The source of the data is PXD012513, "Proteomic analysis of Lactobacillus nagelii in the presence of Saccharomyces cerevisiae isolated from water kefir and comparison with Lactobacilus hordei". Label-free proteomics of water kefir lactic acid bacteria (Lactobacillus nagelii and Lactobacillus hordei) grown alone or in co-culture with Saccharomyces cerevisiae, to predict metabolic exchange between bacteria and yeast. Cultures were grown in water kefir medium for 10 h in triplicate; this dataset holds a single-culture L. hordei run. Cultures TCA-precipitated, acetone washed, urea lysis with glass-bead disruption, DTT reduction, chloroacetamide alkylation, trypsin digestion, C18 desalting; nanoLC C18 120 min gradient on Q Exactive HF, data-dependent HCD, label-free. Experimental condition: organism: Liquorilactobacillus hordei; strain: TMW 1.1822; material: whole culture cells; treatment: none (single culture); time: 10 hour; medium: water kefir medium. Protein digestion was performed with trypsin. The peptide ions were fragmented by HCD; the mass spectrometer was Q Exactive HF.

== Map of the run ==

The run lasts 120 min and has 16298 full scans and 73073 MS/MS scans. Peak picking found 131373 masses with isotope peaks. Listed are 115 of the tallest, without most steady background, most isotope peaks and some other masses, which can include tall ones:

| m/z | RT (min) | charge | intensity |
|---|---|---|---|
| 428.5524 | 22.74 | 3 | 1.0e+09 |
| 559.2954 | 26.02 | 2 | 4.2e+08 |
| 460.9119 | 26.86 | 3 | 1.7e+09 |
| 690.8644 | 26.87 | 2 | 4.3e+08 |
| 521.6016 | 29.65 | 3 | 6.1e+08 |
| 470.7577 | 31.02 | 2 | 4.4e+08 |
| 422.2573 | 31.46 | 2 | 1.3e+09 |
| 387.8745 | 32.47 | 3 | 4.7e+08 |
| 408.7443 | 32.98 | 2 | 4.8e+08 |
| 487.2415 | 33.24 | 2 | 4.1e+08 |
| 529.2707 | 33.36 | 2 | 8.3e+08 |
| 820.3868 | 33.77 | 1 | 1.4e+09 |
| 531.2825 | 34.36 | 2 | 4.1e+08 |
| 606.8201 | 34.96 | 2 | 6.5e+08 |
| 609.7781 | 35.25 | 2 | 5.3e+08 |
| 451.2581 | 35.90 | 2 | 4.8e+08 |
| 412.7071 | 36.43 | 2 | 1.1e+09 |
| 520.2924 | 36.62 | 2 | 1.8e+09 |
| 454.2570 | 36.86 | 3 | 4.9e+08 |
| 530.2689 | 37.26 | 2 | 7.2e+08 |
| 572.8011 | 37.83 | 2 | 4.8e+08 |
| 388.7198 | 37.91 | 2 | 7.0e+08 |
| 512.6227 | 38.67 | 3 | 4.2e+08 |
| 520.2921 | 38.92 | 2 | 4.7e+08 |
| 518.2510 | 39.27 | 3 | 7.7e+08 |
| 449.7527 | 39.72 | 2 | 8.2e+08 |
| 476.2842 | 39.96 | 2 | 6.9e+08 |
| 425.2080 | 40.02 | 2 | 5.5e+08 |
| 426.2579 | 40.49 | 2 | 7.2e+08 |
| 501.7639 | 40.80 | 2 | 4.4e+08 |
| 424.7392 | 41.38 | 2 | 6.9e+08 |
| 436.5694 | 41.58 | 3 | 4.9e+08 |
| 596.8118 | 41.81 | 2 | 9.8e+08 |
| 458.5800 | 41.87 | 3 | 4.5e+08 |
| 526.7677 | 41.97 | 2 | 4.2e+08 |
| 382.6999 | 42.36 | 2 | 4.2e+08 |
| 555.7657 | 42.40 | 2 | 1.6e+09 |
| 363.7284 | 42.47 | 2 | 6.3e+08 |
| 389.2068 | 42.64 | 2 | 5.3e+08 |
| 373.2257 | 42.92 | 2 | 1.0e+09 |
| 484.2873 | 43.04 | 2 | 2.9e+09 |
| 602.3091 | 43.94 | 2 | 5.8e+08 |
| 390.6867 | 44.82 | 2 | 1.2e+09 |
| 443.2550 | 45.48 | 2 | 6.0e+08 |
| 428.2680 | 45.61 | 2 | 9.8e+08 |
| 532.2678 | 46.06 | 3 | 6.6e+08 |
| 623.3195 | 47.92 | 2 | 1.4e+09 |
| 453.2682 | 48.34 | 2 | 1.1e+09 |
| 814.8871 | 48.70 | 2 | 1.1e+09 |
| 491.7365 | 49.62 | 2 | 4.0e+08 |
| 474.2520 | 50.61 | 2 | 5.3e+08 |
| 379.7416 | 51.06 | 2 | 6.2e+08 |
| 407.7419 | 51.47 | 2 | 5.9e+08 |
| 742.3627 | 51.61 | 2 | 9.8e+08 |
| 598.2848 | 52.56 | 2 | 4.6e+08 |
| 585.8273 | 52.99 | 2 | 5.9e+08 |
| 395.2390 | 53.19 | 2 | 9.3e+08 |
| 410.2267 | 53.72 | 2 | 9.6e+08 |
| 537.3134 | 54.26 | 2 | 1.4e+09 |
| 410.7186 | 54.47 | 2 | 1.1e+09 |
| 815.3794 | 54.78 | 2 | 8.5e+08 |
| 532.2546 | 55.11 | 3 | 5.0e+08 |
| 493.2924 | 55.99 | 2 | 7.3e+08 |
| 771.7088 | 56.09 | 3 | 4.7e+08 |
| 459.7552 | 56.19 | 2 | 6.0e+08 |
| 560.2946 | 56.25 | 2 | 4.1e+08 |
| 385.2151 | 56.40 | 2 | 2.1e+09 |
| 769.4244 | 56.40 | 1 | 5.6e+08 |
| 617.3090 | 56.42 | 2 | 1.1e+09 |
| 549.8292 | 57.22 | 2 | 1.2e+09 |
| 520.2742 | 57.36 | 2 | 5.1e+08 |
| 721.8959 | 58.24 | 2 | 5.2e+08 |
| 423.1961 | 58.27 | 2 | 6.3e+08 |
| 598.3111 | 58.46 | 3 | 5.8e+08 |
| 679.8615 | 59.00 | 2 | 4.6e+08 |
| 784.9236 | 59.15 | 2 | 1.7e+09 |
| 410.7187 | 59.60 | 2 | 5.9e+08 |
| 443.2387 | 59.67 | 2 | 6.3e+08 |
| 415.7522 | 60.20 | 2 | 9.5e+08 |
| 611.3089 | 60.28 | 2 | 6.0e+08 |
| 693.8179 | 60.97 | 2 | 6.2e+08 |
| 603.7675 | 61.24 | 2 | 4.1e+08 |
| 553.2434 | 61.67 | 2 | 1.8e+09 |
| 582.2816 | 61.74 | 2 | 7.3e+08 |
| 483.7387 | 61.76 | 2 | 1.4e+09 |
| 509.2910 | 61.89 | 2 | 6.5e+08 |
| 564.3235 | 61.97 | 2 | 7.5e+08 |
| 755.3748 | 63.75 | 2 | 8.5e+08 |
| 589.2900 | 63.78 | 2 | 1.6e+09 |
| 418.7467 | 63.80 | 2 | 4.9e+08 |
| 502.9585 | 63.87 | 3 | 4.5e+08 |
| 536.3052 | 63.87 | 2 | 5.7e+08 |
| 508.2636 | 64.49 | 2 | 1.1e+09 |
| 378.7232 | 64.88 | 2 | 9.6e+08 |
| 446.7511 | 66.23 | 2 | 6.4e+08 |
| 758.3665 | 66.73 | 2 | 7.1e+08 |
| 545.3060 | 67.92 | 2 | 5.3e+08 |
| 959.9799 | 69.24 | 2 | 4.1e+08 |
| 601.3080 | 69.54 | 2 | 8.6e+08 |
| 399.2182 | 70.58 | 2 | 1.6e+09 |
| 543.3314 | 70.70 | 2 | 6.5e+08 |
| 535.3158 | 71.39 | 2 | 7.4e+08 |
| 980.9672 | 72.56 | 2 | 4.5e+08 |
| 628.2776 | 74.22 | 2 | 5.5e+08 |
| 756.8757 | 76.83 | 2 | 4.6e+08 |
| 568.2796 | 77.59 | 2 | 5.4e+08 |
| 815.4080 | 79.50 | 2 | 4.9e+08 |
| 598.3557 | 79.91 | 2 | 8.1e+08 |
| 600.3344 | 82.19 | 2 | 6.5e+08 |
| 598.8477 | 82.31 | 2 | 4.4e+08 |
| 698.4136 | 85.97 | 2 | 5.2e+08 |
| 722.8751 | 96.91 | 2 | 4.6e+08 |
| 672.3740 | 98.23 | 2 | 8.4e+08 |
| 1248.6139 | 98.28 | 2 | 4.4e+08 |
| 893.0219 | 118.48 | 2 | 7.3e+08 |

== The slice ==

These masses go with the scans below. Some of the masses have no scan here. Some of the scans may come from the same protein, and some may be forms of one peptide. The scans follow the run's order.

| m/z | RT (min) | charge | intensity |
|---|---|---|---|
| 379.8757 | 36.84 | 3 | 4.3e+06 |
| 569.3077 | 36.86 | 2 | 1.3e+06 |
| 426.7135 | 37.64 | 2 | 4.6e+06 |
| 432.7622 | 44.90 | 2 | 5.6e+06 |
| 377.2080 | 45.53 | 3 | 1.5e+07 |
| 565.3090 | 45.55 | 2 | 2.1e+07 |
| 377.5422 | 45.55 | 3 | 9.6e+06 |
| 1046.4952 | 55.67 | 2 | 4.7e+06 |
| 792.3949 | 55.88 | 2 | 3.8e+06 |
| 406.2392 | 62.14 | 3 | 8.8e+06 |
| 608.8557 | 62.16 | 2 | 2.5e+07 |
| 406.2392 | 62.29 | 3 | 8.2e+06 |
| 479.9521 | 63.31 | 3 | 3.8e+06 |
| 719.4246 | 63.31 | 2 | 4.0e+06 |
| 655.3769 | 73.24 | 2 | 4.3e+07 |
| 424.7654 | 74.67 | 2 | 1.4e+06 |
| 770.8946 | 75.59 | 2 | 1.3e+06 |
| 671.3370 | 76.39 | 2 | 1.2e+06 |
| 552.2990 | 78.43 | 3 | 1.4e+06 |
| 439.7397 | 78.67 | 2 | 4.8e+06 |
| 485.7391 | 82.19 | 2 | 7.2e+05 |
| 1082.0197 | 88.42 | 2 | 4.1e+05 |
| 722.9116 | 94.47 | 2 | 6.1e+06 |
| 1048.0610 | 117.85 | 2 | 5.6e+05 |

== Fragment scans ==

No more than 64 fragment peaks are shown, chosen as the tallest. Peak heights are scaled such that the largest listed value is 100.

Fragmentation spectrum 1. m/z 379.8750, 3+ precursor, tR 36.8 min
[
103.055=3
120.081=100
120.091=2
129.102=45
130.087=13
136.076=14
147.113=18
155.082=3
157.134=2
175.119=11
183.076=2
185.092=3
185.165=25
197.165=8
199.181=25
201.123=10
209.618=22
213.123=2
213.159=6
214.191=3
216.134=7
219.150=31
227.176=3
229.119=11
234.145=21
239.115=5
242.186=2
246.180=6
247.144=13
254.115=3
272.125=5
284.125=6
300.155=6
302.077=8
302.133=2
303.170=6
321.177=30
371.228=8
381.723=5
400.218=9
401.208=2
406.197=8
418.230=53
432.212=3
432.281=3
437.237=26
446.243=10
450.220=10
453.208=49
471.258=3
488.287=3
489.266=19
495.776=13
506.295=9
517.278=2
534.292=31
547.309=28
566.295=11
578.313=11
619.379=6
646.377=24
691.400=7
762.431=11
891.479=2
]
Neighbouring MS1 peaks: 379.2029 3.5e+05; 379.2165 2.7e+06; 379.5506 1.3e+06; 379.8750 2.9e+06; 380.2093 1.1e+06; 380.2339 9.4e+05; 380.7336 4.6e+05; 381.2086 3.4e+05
Identified fragments: 147.113 [y1], 234.145 [y2], 321.177 [y3], 450.220 [y4], 578.313 [y5], 691.400 [y6], 762.431 [y7], 381.723 [y7²⁺], 891.479 [y8], 446.243 [y8²⁺], 495.776 [y9²⁺], 247.144 [b2], 129.102 [y1-H2O], 130.087 [y1-NH3], 216.134 [y2-H2O], 303.170 [y3-H2O], 432.212 [y4-H2O], 437.237 [y8-H2O²⁺], 400.218 [b7-H2O²⁺], 219.150 [a2], 201.123 [internal VE-CO], 229.119 [internal VE], 300.155 [internal VEA], 120.081 [immonium F]
Call: FVEALKESSK 0.99
Source protein: Oxidoreductase (BSQ49_08400, A0A3Q8CMA5, Liquorilactobacillus hordei)
Another precursor seems to contribute: KIEYIAPSSK [z=3] - 242.186 [b2], 371.228 [b3], 418.230 [y4], 489.266 [y5], 534.292 [b4]

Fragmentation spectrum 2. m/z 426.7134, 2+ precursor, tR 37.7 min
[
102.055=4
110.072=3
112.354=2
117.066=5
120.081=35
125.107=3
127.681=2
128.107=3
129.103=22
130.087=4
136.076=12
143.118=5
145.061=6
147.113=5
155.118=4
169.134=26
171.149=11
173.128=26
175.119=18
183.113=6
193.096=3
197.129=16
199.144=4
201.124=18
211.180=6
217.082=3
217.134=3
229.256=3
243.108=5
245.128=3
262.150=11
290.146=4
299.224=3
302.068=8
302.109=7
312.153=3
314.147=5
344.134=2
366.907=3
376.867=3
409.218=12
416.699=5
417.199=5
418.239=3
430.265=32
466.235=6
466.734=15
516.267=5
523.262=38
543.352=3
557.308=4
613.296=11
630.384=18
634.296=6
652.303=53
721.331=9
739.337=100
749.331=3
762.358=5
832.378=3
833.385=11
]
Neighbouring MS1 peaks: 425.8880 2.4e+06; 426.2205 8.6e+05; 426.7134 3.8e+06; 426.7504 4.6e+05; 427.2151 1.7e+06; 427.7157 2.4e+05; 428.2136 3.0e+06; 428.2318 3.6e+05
Identified fragments: 175.119 [y1], 262.150 [y2], 409.218 [y3], 523.262 [y4], 652.303 [y5], 739.337 [y6], 201.124 [b2], 245.128 [y2-NH3], 634.296 [y5-H2O], 721.331 [y6-H2O], 183.113 [b2-H2O], 312.153 [b3-H2O], 173.128 [a2], 217.082 [internal SE], 102.055 [immonium E], 120.081 [immonium F]
Call: LSENFSR 0.99
Source protein: Crp/Fnr family transcriptional regulator (BSQ49_00440, A0A3Q8CYB6, Liquorilactobacillus hordei)

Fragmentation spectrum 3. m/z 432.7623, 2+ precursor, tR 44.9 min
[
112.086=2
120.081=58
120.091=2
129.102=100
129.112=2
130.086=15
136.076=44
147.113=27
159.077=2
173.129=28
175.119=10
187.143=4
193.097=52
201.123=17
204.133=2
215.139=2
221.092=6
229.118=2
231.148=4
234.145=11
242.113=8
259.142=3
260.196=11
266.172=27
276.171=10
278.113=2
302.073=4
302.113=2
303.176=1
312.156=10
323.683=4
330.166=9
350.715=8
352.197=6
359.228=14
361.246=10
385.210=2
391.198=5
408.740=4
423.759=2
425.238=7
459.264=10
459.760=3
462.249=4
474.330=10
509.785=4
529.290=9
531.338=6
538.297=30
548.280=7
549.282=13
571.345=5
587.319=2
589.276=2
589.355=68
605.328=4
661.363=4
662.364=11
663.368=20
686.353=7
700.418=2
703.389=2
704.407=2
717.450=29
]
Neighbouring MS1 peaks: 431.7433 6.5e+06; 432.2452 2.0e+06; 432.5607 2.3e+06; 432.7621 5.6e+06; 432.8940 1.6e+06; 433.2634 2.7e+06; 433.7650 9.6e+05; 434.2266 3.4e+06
Identified fragments: 147.113 [y1], 260.196 [y2], 361.246 [y3], 474.330 [y4], 589.355 [y5], 717.450 [y6], 359.228 [y6²⁺], 276.171 [b2], 391.198 [b3], 605.328 [b5], 129.102 [y1-H2O], 130.086 [y1-NH3], 571.345 [y5-H2O], 700.418 [y6-NH3], 350.715 [y6-NH3²⁺], 259.142 [b2-NH3], 587.319 [b5-H2O], 423.759 [p-H2O²⁺], 312.156 [internal DLT-H2O], 330.166 [internal DLT], 120.081 [immonium F]
Call: FKDLTIK 0.99
Source protein: MarR family transcriptional regulator (BSQ49_03590, A0A3S6QN54, Liquorilactobacillus hordei)

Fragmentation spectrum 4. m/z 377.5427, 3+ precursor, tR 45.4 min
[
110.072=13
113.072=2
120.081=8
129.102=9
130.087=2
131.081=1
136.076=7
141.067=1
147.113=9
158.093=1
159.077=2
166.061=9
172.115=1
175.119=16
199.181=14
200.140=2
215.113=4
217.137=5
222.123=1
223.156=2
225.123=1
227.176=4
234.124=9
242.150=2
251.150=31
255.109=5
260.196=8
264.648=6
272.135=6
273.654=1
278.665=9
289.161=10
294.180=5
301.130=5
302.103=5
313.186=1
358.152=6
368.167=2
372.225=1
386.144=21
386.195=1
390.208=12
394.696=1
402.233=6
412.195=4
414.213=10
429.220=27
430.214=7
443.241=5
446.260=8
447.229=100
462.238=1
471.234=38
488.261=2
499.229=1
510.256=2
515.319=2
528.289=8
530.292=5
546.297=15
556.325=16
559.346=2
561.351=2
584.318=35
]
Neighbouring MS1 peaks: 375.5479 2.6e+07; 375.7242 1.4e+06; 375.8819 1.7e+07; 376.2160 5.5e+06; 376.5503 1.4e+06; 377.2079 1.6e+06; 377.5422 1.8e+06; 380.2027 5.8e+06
Identified fragments: 175.119 [y1], 289.161 [y2], 390.208 [y3], 447.229 [y4], 546.297 [y5], 273.654 [y5²⁺], 251.150 [b2], 414.213 [b3], 471.234 [b4], 584.318 [b5], 158.093 [y1-NH3], 272.135 [y2-NH3], 429.220 [y4-H2O], 215.113 [y4-H2O²⁺], 528.289 [y5-H2O], 264.648 [y5-H2O²⁺], 223.156 [a2], 443.241 [a4], 556.325 [a5], 131.081 [internal GT-CO], 141.067 [internal GT-H2O], 159.077 [internal GT], 301.130 [internal HY], 358.152 [internal HYG], 110.072 [immonium H], 136.076 [immonium Y]
Call: IHYGIVGTNR selected as M+1 0.99
Source protein: Oxidoreductase (BSQ49_08400, A0A3Q8CMA5, Liquorilactobacillus hordei)

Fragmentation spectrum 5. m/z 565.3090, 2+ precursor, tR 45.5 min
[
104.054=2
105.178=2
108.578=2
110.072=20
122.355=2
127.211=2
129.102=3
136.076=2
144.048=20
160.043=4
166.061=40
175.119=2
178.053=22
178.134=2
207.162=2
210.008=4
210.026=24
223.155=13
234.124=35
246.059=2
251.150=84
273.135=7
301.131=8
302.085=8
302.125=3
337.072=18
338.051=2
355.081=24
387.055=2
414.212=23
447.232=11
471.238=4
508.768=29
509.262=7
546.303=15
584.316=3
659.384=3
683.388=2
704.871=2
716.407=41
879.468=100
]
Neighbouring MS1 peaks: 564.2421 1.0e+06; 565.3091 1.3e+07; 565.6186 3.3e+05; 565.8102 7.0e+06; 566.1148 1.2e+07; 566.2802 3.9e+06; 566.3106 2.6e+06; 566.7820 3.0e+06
Identified fragments: 175.119 [y1], 447.232 [y4], 546.303 [y5], 659.384 [y6], 716.407 [y7], 879.468 [y8], 508.768 [y9²⁺], 251.150 [b2], 414.212 [b3], 471.238 [b4], 584.316 [b5], 683.388 [b6], 223.155 [a2], 273.135 [internal HY-CO], 301.131 [internal HY], 110.072 [immonium H], 136.076 [immonium Y]
Call: IHYGIVGTNR 0.99
Source protein: Oxidoreductase (BSQ49_08400, A0A3Q8CMA5, Liquorilactobacillus hordei)

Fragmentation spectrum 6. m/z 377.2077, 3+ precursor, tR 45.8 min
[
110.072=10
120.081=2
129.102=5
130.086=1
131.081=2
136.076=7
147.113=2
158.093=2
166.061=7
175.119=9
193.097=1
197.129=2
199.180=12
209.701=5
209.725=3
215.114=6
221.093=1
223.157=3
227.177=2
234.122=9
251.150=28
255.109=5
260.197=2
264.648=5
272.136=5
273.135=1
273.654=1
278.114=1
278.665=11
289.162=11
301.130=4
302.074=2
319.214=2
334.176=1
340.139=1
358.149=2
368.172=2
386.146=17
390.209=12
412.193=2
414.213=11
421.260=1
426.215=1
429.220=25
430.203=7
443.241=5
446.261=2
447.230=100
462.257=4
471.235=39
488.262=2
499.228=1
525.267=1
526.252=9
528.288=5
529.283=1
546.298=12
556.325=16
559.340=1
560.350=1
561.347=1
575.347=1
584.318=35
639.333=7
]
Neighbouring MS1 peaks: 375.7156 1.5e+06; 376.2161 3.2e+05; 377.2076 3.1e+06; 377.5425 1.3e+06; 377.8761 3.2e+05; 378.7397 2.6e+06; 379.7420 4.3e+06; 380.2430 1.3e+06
The same neutral mass as scan 5, at another charge and at about the same time. Shared peaks include that scan's b2, b3, b4, b5, y1, y4 and y5.
Identified fragments: 175.119 [y1], 289.162 [y2], 390.209 [y3], 447.230 [y4], 546.298 [y5], 273.654 [y5²⁺], 251.150 [b2], 414.213 [b3], 471.235 [b4], 584.318 [b5], 158.093 [y1-NH3], 272.136 [y2-NH3], 429.220 [y4-H2O], 430.203 [y4-NH3], 215.114 [y4-H2O²⁺], 528.288 [y5-H2O], 264.648 [y5-H2O²⁺], 223.157 [a2], 443.241 [a4], 556.325 [a5], 193.097 [internal YG-CO], 221.093 [internal YG], 273.135 [internal HY-CO], 301.130 [internal HY], 334.176 [internal YGI], 358.149 [internal HYG], 110.072 [immonium H], 136.076 [immonium Y]
Call: IHYGIVGTNR 0.99
Source protein: Oxidoreductase (BSQ49_08400, A0A3Q8CMA5, Liquorilactobacillus hordei)

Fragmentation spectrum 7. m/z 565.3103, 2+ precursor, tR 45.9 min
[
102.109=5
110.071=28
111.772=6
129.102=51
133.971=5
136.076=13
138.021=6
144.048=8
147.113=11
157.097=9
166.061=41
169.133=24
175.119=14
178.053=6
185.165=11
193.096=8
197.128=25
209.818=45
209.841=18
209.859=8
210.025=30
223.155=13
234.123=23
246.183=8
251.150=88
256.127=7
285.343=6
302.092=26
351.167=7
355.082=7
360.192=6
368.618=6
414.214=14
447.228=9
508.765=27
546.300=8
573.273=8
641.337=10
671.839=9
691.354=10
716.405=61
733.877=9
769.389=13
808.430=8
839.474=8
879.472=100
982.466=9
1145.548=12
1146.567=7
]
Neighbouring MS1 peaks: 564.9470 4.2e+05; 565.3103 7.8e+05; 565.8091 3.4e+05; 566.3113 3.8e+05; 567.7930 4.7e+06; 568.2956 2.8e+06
The same precursor as scan 5 and at about the same time. Shared peaks include scan 5's b2, b3, y1, y4, y5, y7, y8 and y9²⁺.
Identified fragments: 175.119 [y1], 447.228 [y4], 546.300 [y5], 716.405 [y7], 879.472 [y8], 508.765 [y9²⁺], 251.150 [b2], 414.214 [b3], 223.155 [a2], 129.102 [internal VG-CO], 157.097 [internal VG], 110.071 [immonium H], 136.076 [immonium Y]
Call: IHYGIVGTNR 0.99
Source protein: Oxidoreductase (BSQ49_08400, A0A3Q8CMA5, Liquorilactobacillus hordei)

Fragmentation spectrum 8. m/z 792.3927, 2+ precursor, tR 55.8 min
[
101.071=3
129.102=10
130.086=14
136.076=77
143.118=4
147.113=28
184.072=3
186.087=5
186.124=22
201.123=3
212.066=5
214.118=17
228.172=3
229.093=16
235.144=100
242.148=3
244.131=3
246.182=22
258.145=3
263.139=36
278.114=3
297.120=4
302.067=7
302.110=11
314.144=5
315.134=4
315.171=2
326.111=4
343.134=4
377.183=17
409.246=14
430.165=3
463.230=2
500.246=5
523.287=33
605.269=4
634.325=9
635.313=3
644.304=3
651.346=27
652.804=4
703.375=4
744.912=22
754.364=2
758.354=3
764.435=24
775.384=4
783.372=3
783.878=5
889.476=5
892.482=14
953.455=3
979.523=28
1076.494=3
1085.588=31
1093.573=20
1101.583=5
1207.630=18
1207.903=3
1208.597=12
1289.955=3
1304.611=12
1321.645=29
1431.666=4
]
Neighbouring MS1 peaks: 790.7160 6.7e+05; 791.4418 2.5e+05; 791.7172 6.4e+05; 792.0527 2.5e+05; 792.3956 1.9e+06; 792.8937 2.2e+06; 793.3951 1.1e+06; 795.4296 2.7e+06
Identified fragments: 147.113 [y1], 246.182 [y2], 409.246 [y3], 523.287 [y4], 651.346 [y5], 764.435 [y6], 892.482 [y7], 979.523 [y8], 1093.573 [y9], 1321.645 [y11], 263.139 [b2], 377.183 [b3], 605.269 [b5], 129.102 [y1-H2O], 130.086 [y1-NH3], 228.172 [y2-H2O], 634.325 [y5-NH3], 1304.611 [y11-NH3], 235.144 [a2], 783.878 [p-NH3²⁺], 186.124 [internal VN-CO], 214.118 [internal VN], 229.093 [internal NN], 242.148 [internal QL], 278.114 [internal NY], 343.134 [internal NNN], 101.071 [immonium Q], 136.076 [immonium Y]
Call: YVNNNSQLQNYVK 0.99
Source protein: Crp/Fnr family transcriptional regulator (BSQ49_00440, A0A3Q8CYB6, Liquorilactobacillus hordei)

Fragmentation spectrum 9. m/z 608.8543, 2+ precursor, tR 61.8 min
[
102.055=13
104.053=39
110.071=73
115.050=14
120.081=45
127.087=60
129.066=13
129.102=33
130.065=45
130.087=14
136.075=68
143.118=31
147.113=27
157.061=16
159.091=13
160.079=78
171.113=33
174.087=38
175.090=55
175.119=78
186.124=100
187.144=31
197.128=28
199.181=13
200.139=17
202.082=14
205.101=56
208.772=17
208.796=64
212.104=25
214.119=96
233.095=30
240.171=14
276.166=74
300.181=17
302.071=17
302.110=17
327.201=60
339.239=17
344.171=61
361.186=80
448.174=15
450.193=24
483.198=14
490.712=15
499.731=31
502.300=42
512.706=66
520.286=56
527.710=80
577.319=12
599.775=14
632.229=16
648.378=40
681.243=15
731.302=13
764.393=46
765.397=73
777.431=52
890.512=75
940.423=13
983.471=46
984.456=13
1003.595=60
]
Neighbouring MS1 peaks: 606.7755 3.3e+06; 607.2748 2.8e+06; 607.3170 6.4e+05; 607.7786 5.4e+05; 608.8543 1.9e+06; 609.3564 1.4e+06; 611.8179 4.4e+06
Identified fragments: 175.119 [y1], 276.166 [y2], 520.286 [y4], 648.378 [y5], 777.431 [y6], 890.512 [y7], 1003.595 [y8], 502.300 [y8²⁺], 214.119 [b2], 327.201 [b3], 186.124 [a2], 102.055 [immonium E], 120.081 [immonium F]
Call: NVLLEKPFTR 0.99
Source protein: Oxidoreductase (BSQ49_08400, A0A3Q8CMA5, Liquorilactobacillus hordei)

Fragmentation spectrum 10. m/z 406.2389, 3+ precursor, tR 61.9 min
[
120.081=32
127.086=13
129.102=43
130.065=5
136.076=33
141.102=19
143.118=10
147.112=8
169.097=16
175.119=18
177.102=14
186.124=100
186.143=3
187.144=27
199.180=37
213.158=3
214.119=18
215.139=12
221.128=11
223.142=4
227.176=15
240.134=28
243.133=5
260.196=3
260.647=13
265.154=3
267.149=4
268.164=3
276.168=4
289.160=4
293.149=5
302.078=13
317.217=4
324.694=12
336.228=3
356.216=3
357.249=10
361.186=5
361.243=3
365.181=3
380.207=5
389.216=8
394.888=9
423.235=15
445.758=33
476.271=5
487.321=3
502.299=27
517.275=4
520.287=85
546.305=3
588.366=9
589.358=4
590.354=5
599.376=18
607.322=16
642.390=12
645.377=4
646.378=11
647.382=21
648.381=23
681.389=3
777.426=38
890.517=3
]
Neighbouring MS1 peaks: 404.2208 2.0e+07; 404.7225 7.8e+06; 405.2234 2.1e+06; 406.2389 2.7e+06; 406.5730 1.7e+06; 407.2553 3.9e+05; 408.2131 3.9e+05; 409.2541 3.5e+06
The same neutral mass as scan 9, at another charge and at about the same time. Shared peaks include scan 9's b2, y1, y2, y4, y5, y6, y7 and y8²⁺.
Identified fragments: 175.119 [y1], 276.168 [y2], 423.235 [y3], 520.287 [y4], 260.647 [y4²⁺], 648.381 [y5], 324.694 [y5²⁺], 777.426 [y6], 389.216 [y6²⁺], 890.517 [y7], 445.758 [y7²⁺], 502.299 [y8²⁺], 214.119 [b2], 380.207 [y6-H2O²⁺], 186.124 [a2], 199.180 [internal LL-CO], 213.158 [internal VL], 215.139 [internal LE-CO], 227.176 [internal LL], 243.133 [internal LE], 356.216 [internal LLE], 120.081 [immonium F]
Call: NVLLEKPFTR 0.99
Source protein: Oxidoreductase (BSQ49_08400, A0A3Q8CMA5, Liquorilactobacillus hordei)

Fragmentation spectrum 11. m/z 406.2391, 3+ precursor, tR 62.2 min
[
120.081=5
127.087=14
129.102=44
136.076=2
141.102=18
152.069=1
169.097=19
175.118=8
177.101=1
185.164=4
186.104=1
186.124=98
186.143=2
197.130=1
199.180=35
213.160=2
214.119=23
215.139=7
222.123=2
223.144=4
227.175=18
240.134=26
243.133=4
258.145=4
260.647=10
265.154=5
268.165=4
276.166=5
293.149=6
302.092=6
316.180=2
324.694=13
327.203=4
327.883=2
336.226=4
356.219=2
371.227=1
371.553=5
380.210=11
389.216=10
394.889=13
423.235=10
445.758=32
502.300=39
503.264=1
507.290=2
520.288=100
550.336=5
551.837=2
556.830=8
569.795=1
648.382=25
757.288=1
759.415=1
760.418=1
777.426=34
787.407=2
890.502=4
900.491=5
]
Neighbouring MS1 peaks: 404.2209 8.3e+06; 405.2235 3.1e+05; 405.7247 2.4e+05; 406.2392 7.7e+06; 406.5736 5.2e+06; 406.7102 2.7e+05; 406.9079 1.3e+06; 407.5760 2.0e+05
The same precursor as scan 10 and at about the same time. Recurring here: scan 10's y4²⁺, y5, y5²⁺, y6, y6²⁺, y7, y7²⁺ and y8²⁺.
Identified fragments: 175.118 [y1], 276.166 [y2], 423.235 [y3], 520.288 [y4], 260.647 [y4²⁺], 648.382 [y5], 324.694 [y5²⁺], 777.426 [y6], 389.216 [y6²⁺], 890.502 [y7], 445.758 [y7²⁺], 502.300 [y8²⁺], 551.837 [y9²⁺], 214.119 [b2], 327.203 [b3], 503.264 [y4-NH3], 316.180 [y5-NH3²⁺], 759.415 [y6-H2O], 380.210 [y6-H2O²⁺], 186.124 [a2], 185.164 [internal VL-CO], 199.180 [internal LL-CO], 213.160 [internal VL], 215.139 [internal LE-CO], 227.175 [internal LL], 240.134 [internal EK-H2O], 243.133 [internal LE], 258.145 [internal EK], 356.219 [internal LLE], 371.227 [internal LEK], 120.081 [immonium F]
Call: NVLLEKPFTR 0.99
Source protein: Oxidoreductase (BSQ49_08400, A0A3Q8CMA5, Liquorilactobacillus hordei)

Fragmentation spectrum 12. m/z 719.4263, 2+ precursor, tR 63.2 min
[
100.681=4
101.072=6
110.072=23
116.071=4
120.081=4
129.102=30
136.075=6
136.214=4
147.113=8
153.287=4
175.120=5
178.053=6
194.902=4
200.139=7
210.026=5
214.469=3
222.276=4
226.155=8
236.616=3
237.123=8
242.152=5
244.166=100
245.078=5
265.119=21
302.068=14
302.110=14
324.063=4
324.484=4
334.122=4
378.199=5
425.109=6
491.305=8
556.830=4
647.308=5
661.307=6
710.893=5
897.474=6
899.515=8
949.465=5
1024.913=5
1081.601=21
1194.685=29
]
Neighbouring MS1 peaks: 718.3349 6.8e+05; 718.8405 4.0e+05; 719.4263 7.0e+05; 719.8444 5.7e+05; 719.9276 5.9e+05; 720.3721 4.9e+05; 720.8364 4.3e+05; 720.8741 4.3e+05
Identified fragments: 147.113 [y1], 244.166 [y2], 200.139 [b2], 897.474 [b8], 1081.601 [b10], 1194.685 [b11], 129.102 [y1-H2O], 226.155 [y2-H2O], 101.072 [immonium Q]
Call: KAQQLAQELAIPK 0.90
Source protein: Oxidoreductase (BSQ49_08400, A0A3Q8CMA5, Liquorilactobacillus hordei)

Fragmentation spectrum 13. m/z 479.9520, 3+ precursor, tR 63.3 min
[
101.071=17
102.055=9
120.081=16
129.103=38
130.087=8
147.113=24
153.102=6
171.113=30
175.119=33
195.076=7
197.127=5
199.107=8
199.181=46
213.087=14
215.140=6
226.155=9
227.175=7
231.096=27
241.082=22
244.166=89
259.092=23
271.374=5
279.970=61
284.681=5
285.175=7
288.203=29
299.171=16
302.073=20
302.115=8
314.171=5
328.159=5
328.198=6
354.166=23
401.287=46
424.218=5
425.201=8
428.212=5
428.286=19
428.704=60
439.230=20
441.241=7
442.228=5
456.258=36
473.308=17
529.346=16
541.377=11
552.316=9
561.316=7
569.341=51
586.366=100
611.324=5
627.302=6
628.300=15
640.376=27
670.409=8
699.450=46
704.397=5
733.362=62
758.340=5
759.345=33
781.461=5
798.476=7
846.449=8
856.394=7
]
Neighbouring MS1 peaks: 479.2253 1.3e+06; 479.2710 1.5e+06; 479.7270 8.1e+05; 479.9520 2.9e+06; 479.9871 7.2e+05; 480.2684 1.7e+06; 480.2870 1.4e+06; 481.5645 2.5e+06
Identified fragments: 147.113 [y1], 244.166 [y2], 428.286 [y4], 541.377 [y5], 670.409 [y6], 798.476 [y7], 328.198 [b3], 456.258 [b4], 569.341 [b5], 285.175 [b5²⁺], 640.376 [b6], 129.103 [y1-H2O], 130.087 [y1-NH3], 226.155 [y2-H2O], 439.230 [b4-NH3], 552.316 [b5-NH3], 314.171 [internal ELA], 442.228 [internal LAQE], 101.071 [immonium Q], 102.055 [immonium E]
Call: KAQQLAQELAIPK 0.99
Source protein: Oxidoreductase (BSQ49_08400, A0A3Q8CMA5, Liquorilactobacillus hordei)

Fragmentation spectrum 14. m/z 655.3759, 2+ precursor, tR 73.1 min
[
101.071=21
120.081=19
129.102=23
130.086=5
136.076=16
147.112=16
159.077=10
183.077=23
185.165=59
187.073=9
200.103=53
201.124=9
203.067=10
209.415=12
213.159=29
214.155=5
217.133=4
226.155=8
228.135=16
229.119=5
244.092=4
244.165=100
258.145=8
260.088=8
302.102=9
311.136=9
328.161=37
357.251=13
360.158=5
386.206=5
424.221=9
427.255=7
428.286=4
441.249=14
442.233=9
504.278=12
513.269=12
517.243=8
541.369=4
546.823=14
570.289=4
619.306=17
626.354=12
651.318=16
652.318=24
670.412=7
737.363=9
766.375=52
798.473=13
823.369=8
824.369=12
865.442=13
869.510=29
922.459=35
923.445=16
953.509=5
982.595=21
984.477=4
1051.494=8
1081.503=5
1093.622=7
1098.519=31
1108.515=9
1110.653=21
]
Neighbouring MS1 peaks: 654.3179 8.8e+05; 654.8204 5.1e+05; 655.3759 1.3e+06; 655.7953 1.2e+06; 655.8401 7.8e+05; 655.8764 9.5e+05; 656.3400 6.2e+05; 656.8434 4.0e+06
Against scan 13, this peptide measures about 128.10 Da lighter. The peaks in common include that scan's y1, y2, y4, y5, y6 and y7. Shifted by that mass: that scan's b3 to 200.103 (b2 here), b4 to 328.161 (b3 here), b5 to 441.249 (b4 here).
Identified fragments: 147.112 [y1], 244.165 [y2], 357.251 [y3], 428.286 [y4], 541.369 [y5], 670.412 [y6], 798.473 [y7], 869.510 [y8], 982.595 [y9], 1110.653 [y10], 200.103 [b2], 328.161 [b3], 441.249 [b4], 953.509 [b9], 129.102 [y1-H2O], 130.086 [y1-NH3], 226.155 [y2-H2O], 1093.622 [y10-NH3], 546.823 [y10-H2O²⁺], 183.077 [b2-NH3], 311.136 [b3-NH3], 424.221 [b4-NH3], 865.442 [b8-NH3], 427.255 [internal ELAI], 442.233 [internal LAQE], 101.071 [immonium Q]
Call: AQQLAQELAIPK 0.99
Source protein: Oxidoreductase (BSQ49_08400, A0A3Q8CMA5, Liquorilactobacillus hordei)

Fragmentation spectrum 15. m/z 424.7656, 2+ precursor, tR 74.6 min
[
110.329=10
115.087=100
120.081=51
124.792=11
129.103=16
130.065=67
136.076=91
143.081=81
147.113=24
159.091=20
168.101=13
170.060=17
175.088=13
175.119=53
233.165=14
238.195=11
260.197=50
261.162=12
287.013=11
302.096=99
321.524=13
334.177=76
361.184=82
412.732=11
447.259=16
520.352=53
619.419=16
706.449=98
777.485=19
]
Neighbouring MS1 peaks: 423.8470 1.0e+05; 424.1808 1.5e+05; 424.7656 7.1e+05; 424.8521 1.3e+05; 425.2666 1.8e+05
Identified fragments: 147.113 [y1], 260.197 [y2], 520.352 [y4], 619.419 [y5], 706.449 [y6], 777.485 [y7], 143.081 [b2], 129.103 [y1-H2O], 115.087 [a2], 233.165 [internal FI-CO], 261.162 [internal FI], 334.177 [internal SVF], 447.259 [internal SVFI], 120.081 [immonium F]
Call: AASVFILK 0.99
Source protein: Crp/Fnr family transcriptional regulator (BSQ49_00440, A0A3Q8CYB6, Liquorilactobacillus hordei)

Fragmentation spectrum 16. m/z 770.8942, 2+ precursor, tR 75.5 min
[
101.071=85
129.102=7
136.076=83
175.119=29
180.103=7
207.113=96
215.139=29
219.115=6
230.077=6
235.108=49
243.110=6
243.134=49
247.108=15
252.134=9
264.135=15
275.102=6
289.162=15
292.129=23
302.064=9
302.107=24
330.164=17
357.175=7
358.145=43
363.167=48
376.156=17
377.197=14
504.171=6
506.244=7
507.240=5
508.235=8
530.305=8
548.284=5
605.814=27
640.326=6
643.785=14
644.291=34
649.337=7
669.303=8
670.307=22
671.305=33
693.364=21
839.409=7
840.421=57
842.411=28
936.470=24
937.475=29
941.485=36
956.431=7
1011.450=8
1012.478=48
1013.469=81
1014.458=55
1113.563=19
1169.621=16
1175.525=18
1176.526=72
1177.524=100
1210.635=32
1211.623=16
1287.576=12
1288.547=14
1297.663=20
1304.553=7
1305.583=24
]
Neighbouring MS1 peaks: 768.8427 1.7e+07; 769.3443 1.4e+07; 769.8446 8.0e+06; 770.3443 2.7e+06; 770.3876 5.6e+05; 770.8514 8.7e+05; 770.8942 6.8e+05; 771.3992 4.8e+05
Identified fragments: 175.119 [y1], 289.162 [y2], 530.305 [y4], 693.364 [y5], 840.421 [y6], 941.485 [y7], 1113.563 [y9], 1210.635 [y10], 605.814 [y10²⁺], 1297.663 [y11], 649.337 [y11²⁺], 243.134 [b2], 330.164 [b3], 548.284 [y9-H2O²⁺], 640.326 [y11-H2O²⁺], 215.139 [a2], 357.175 [internal SPTA], 101.071 [immonium Q], 136.076 [immonium Y]
Call: IESPTATFYQINR selected as M+1 0.99
Source protein: Crp/Fnr family transcriptional regulator (BSQ49_00440, A0A3Q8CYB6, Liquorilactobacillus hordei)

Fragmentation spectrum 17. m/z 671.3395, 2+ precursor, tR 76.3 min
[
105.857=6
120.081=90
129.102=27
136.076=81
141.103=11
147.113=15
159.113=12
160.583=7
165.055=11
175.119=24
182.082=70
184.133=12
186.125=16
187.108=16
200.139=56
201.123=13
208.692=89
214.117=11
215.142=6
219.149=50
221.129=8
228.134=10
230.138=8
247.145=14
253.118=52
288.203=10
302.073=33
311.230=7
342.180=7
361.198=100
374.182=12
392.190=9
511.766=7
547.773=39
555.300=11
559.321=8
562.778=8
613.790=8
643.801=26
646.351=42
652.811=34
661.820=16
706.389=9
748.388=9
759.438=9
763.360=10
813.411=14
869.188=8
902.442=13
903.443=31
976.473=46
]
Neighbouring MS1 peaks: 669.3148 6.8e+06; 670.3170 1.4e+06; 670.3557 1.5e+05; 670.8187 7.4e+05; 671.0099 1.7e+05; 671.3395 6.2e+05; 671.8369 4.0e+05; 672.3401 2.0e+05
Identified fragments: 182.082 [y1], 253.118 [y2], 214.117 [b2], 342.180 [b3], 813.411 [b7], 976.473 [b8], 186.125 [a2], 136.076 [immonium Y]
Call: NVQKLDDYIAY 0.85
Source protein: Crp/Fnr family transcriptional regulator (BSQ49_00440, A0A3Q8CYB6, Liquorilactobacillus hordei)

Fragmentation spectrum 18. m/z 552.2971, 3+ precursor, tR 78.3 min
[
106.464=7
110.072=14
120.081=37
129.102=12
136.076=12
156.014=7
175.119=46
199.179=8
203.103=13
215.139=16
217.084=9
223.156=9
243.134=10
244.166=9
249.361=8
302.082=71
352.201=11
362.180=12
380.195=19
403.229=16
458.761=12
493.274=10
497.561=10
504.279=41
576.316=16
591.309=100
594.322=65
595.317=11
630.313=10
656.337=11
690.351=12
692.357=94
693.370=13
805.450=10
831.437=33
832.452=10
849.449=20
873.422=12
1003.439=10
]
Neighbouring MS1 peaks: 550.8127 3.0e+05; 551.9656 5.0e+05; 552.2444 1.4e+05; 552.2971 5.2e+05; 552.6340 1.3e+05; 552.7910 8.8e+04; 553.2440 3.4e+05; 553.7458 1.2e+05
Identified fragments: 175.119 [y1], 403.229 [y3], 504.279 [y4], 591.309 [y5], 692.357 [y6], 805.450 [y7], 243.134 [b2], 380.195 [b3], 493.274 [b4], 594.322 [b5], 849.449 [b8], 362.180 [b3-H2O], 576.316 [b5-H2O], 831.437 [b8-H2O], 215.139 [a2], 352.201 [a3], 110.072 [immonium H]
Call: ELHLTPGTLTSTIDR selected as M+1 0.99
Source protein: MarR family transcriptional regulator (BSQ49_03590, A0A3S6QN54, Liquorilactobacillus hordei)

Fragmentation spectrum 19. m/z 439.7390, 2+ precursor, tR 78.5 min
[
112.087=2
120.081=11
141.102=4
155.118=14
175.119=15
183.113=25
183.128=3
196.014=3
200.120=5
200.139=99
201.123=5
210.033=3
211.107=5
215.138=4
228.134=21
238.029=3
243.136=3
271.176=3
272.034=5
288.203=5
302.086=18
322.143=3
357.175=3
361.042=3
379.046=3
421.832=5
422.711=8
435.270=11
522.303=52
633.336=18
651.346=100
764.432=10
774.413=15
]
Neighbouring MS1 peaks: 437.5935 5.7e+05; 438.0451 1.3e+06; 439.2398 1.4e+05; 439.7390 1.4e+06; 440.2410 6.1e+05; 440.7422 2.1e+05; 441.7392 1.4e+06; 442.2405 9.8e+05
Identified fragments: 175.119 [y1], 288.203 [y2], 435.270 [y3], 522.303 [y4], 651.346 [y5], 764.432 [y6], 228.134 [b2], 357.175 [b3], 271.176 [y2-NH3], 633.336 [y5-H2O], 211.107 [b2-NH3], 200.139 [a2], 215.138 [internal LE-CO], 243.136 [internal LE], 112.087 [immonium R-NH3], 120.081 [immonium F]
Call: NLESFLR 0.99
Source protein: MarR family transcriptional regulator (BSQ49_03590, A0A3S6QN54, Liquorilactobacillus hordei)

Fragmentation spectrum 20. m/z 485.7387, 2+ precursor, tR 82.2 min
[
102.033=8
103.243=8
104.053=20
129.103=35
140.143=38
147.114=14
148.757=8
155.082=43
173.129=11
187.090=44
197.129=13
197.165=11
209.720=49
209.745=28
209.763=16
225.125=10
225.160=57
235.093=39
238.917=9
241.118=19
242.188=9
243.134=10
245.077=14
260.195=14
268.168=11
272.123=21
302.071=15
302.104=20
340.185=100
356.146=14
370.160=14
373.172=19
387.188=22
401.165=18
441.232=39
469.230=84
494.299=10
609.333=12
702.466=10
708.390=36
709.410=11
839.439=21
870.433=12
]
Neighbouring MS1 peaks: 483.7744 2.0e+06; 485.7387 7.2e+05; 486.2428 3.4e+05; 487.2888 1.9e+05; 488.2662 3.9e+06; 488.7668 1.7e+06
Identified fragments: 147.114 [y1], 260.195 [y2], 494.299 [y4], 609.333 [y5], 708.390 [y6], 839.439 [y7], 129.103 [y1-H2O], 242.188 [y2-H2O], 245.077 [b2-H2O], 235.093 [a2], 104.053 [immonium M]
Call: MMVDSFLK 0.99
Source protein: MarR family transcriptional regulator (BSQ49_03590, A0A3S6QN54, Liquorilactobacillus hordei)

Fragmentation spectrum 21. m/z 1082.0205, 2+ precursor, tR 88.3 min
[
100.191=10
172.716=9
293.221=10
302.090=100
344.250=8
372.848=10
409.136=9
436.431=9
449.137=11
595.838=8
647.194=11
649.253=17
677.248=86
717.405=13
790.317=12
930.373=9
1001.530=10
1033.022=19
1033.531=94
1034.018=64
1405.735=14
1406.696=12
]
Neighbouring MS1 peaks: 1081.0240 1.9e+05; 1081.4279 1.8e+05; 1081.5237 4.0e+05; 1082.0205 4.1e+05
Identified fragments: no ion series assigned
Call: not identified

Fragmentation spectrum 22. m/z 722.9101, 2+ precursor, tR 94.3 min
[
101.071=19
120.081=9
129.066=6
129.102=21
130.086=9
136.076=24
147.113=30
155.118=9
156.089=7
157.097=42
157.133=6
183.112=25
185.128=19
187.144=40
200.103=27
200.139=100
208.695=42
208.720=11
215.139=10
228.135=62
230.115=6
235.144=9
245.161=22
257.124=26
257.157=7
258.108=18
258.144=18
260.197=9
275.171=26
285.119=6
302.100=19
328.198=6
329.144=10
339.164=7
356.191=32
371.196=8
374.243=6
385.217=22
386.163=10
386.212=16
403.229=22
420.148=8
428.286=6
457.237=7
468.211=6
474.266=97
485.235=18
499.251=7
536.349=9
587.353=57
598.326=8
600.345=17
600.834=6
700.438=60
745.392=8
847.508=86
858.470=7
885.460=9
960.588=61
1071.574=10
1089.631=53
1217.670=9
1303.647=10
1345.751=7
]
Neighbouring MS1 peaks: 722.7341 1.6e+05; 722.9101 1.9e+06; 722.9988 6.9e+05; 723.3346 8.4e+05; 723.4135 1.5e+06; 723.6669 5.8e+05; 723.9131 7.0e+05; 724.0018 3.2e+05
Identified fragments: 147.113 [y1], 275.171 [y2], 403.229 [y3], 474.266 [y4], 587.353 [y5], 700.438 [y6], 847.508 [y7], 960.588 [y8], 1089.631 [y9], 1217.670 [y10], 1345.751 [y12], 157.097 [b2], 228.135 [b3], 356.191 [b4], 485.235 [b5], 598.326 [b6], 745.392 [b7], 858.470 [b8], 130.086 [y1-NH3], 258.144 [y2-NH3], 385.217 [y3-H2O], 457.237 [y4-NH3], 600.345 [y10-H2O²⁺], 600.834 [y10-NH3²⁺], 339.164 [b4-NH3], 468.211 [b5-NH3], 129.102 [a2], 200.139 [a3], 328.198 [a4], 129.066 [internal GA], 157.133 [internal LA-CO], 185.128 [internal LA], 200.103 [internal AQ], 230.115 [internal QE-CO], 257.124 [internal QQ], 258.108 [internal QE], 329.144 [internal AQE], 374.243 [internal LFL], 101.071 [immonium Q], 120.081 [immonium F]
Call: VGAQELFLLAQQK 0.99
Source protein: Oxidoreductase (BSQ49_08400, A0A3Q8CMA5, Liquorilactobacillus hordei)

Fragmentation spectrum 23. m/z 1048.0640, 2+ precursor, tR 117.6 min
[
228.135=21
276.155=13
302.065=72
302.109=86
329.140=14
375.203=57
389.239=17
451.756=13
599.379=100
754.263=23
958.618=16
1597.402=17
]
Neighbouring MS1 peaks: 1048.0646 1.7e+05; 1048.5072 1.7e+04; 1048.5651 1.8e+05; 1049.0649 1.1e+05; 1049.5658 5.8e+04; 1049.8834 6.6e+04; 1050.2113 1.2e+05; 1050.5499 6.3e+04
Identified fragments: 276.155 [y2], 389.239 [y3], 599.379 [y5], 228.135 [b2], 375.203 [b3]
Call: NLFIM[Oxidation]ESQSAVFLPIIEK 0.90
Source protein: Oxidoreductase (BSQ49_08400, A0A3Q8CMA5, Liquorilactobacillus hordei)

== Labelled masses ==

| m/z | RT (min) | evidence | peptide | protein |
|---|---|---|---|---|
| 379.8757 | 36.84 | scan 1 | FVEALKESSK | Oxidoreductase (A0A3Q8CMA5) |
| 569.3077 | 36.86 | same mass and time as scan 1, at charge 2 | FVEALKESSK | Oxidoreductase (A0A3Q8CMA5) |
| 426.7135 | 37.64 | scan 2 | LSENFSR | Crp/Fnr family transcriptional regulator (A0A3Q8CYB6) |
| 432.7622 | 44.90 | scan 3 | FKDLTIK | MarR family transcriptional regulator (A0A3S6QN54) |
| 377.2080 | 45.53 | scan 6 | IHYGIVGTNR | Oxidoreductase (A0A3Q8CMA5) |
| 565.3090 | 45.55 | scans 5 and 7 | IHYGIVGTNR | Oxidoreductase (A0A3Q8CMA5) |
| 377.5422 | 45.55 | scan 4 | IHYGIVGTNR selected as M+1 | Oxidoreductase (A0A3Q8CMA5) |
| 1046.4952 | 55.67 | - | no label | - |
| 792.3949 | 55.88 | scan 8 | YVNNNSQLQNYVK | Crp/Fnr family transcriptional regulator (A0A3Q8CYB6) |
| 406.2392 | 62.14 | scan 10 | NVLLEKPFTR | Oxidoreductase (A0A3Q8CMA5) |
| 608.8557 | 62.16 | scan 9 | NVLLEKPFTR | Oxidoreductase (A0A3Q8CMA5) |
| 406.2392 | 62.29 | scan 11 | NVLLEKPFTR | Oxidoreductase (A0A3Q8CMA5) |
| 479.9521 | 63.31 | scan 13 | KAQQLAQELAIPK | Oxidoreductase (A0A3Q8CMA5) |
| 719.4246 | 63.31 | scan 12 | KAQQLAQELAIPK | Oxidoreductase (A0A3Q8CMA5) |
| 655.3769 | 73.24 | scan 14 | AQQLAQELAIPK | Oxidoreductase (A0A3Q8CMA5) |
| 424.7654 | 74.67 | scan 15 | AASVFILK | Crp/Fnr family transcriptional regulator (A0A3Q8CYB6) |
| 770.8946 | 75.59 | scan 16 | IESPTATFYQINR selected as M+1 | Crp/Fnr family transcriptional regulator (A0A3Q8CYB6) |
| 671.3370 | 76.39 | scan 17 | NVQKLDDYIAY | Crp/Fnr family transcriptional regulator (A0A3Q8CYB6) |
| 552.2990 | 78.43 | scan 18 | ELHLTPGTLTSTIDR selected as M+1 | MarR family transcriptional regulator (A0A3S6QN54) |
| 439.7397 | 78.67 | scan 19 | NLESFLR | MarR family transcriptional regulator (A0A3S6QN54) |
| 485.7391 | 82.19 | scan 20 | MMVDSFLK | MarR family transcriptional regulator (A0A3S6QN54) |
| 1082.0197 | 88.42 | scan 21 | no label | - |
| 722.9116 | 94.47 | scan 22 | VGAQELFLLAQQK | Oxidoreductase (A0A3Q8CMA5) |
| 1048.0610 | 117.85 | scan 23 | NLFIM[Oxidation]ESQSAVFLPIIEK | Oxidoreductase (A0A3Q8CMA5) |

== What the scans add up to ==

- Scans 1, 4, 5, 6, 7, 9, 10, 11, 12, 13, 14, 22 and 23: 7 peptides of Oxidoreductase (BSQ49_08400, A0A3Q8CMA5, Liquorilactobacillus hordei). These scans cover residues 5-14, 19-28, 41-53, 92-101 and 104-134 of its 324 residues.
- Scans 2, 8, 15, 16 and 17: 5 peptides of Crp/Fnr family transcriptional regulator (BSQ49_00440, A0A3Q8CYB6, Liquorilactobacillus hordei). These scans cover residues 36-43, 89-101, 107-119, 126-132 and 219-229 of its 229 residues.
- Scans 3, 18, 19 and 20: 4 peptides of MarR family transcriptional regulator (BSQ49_03590, A0A3S6QN54, Liquorilactobacillus hordei). These scans cover residues 32-38, 60-74, 114-121 and 137-143 of its 146 residues.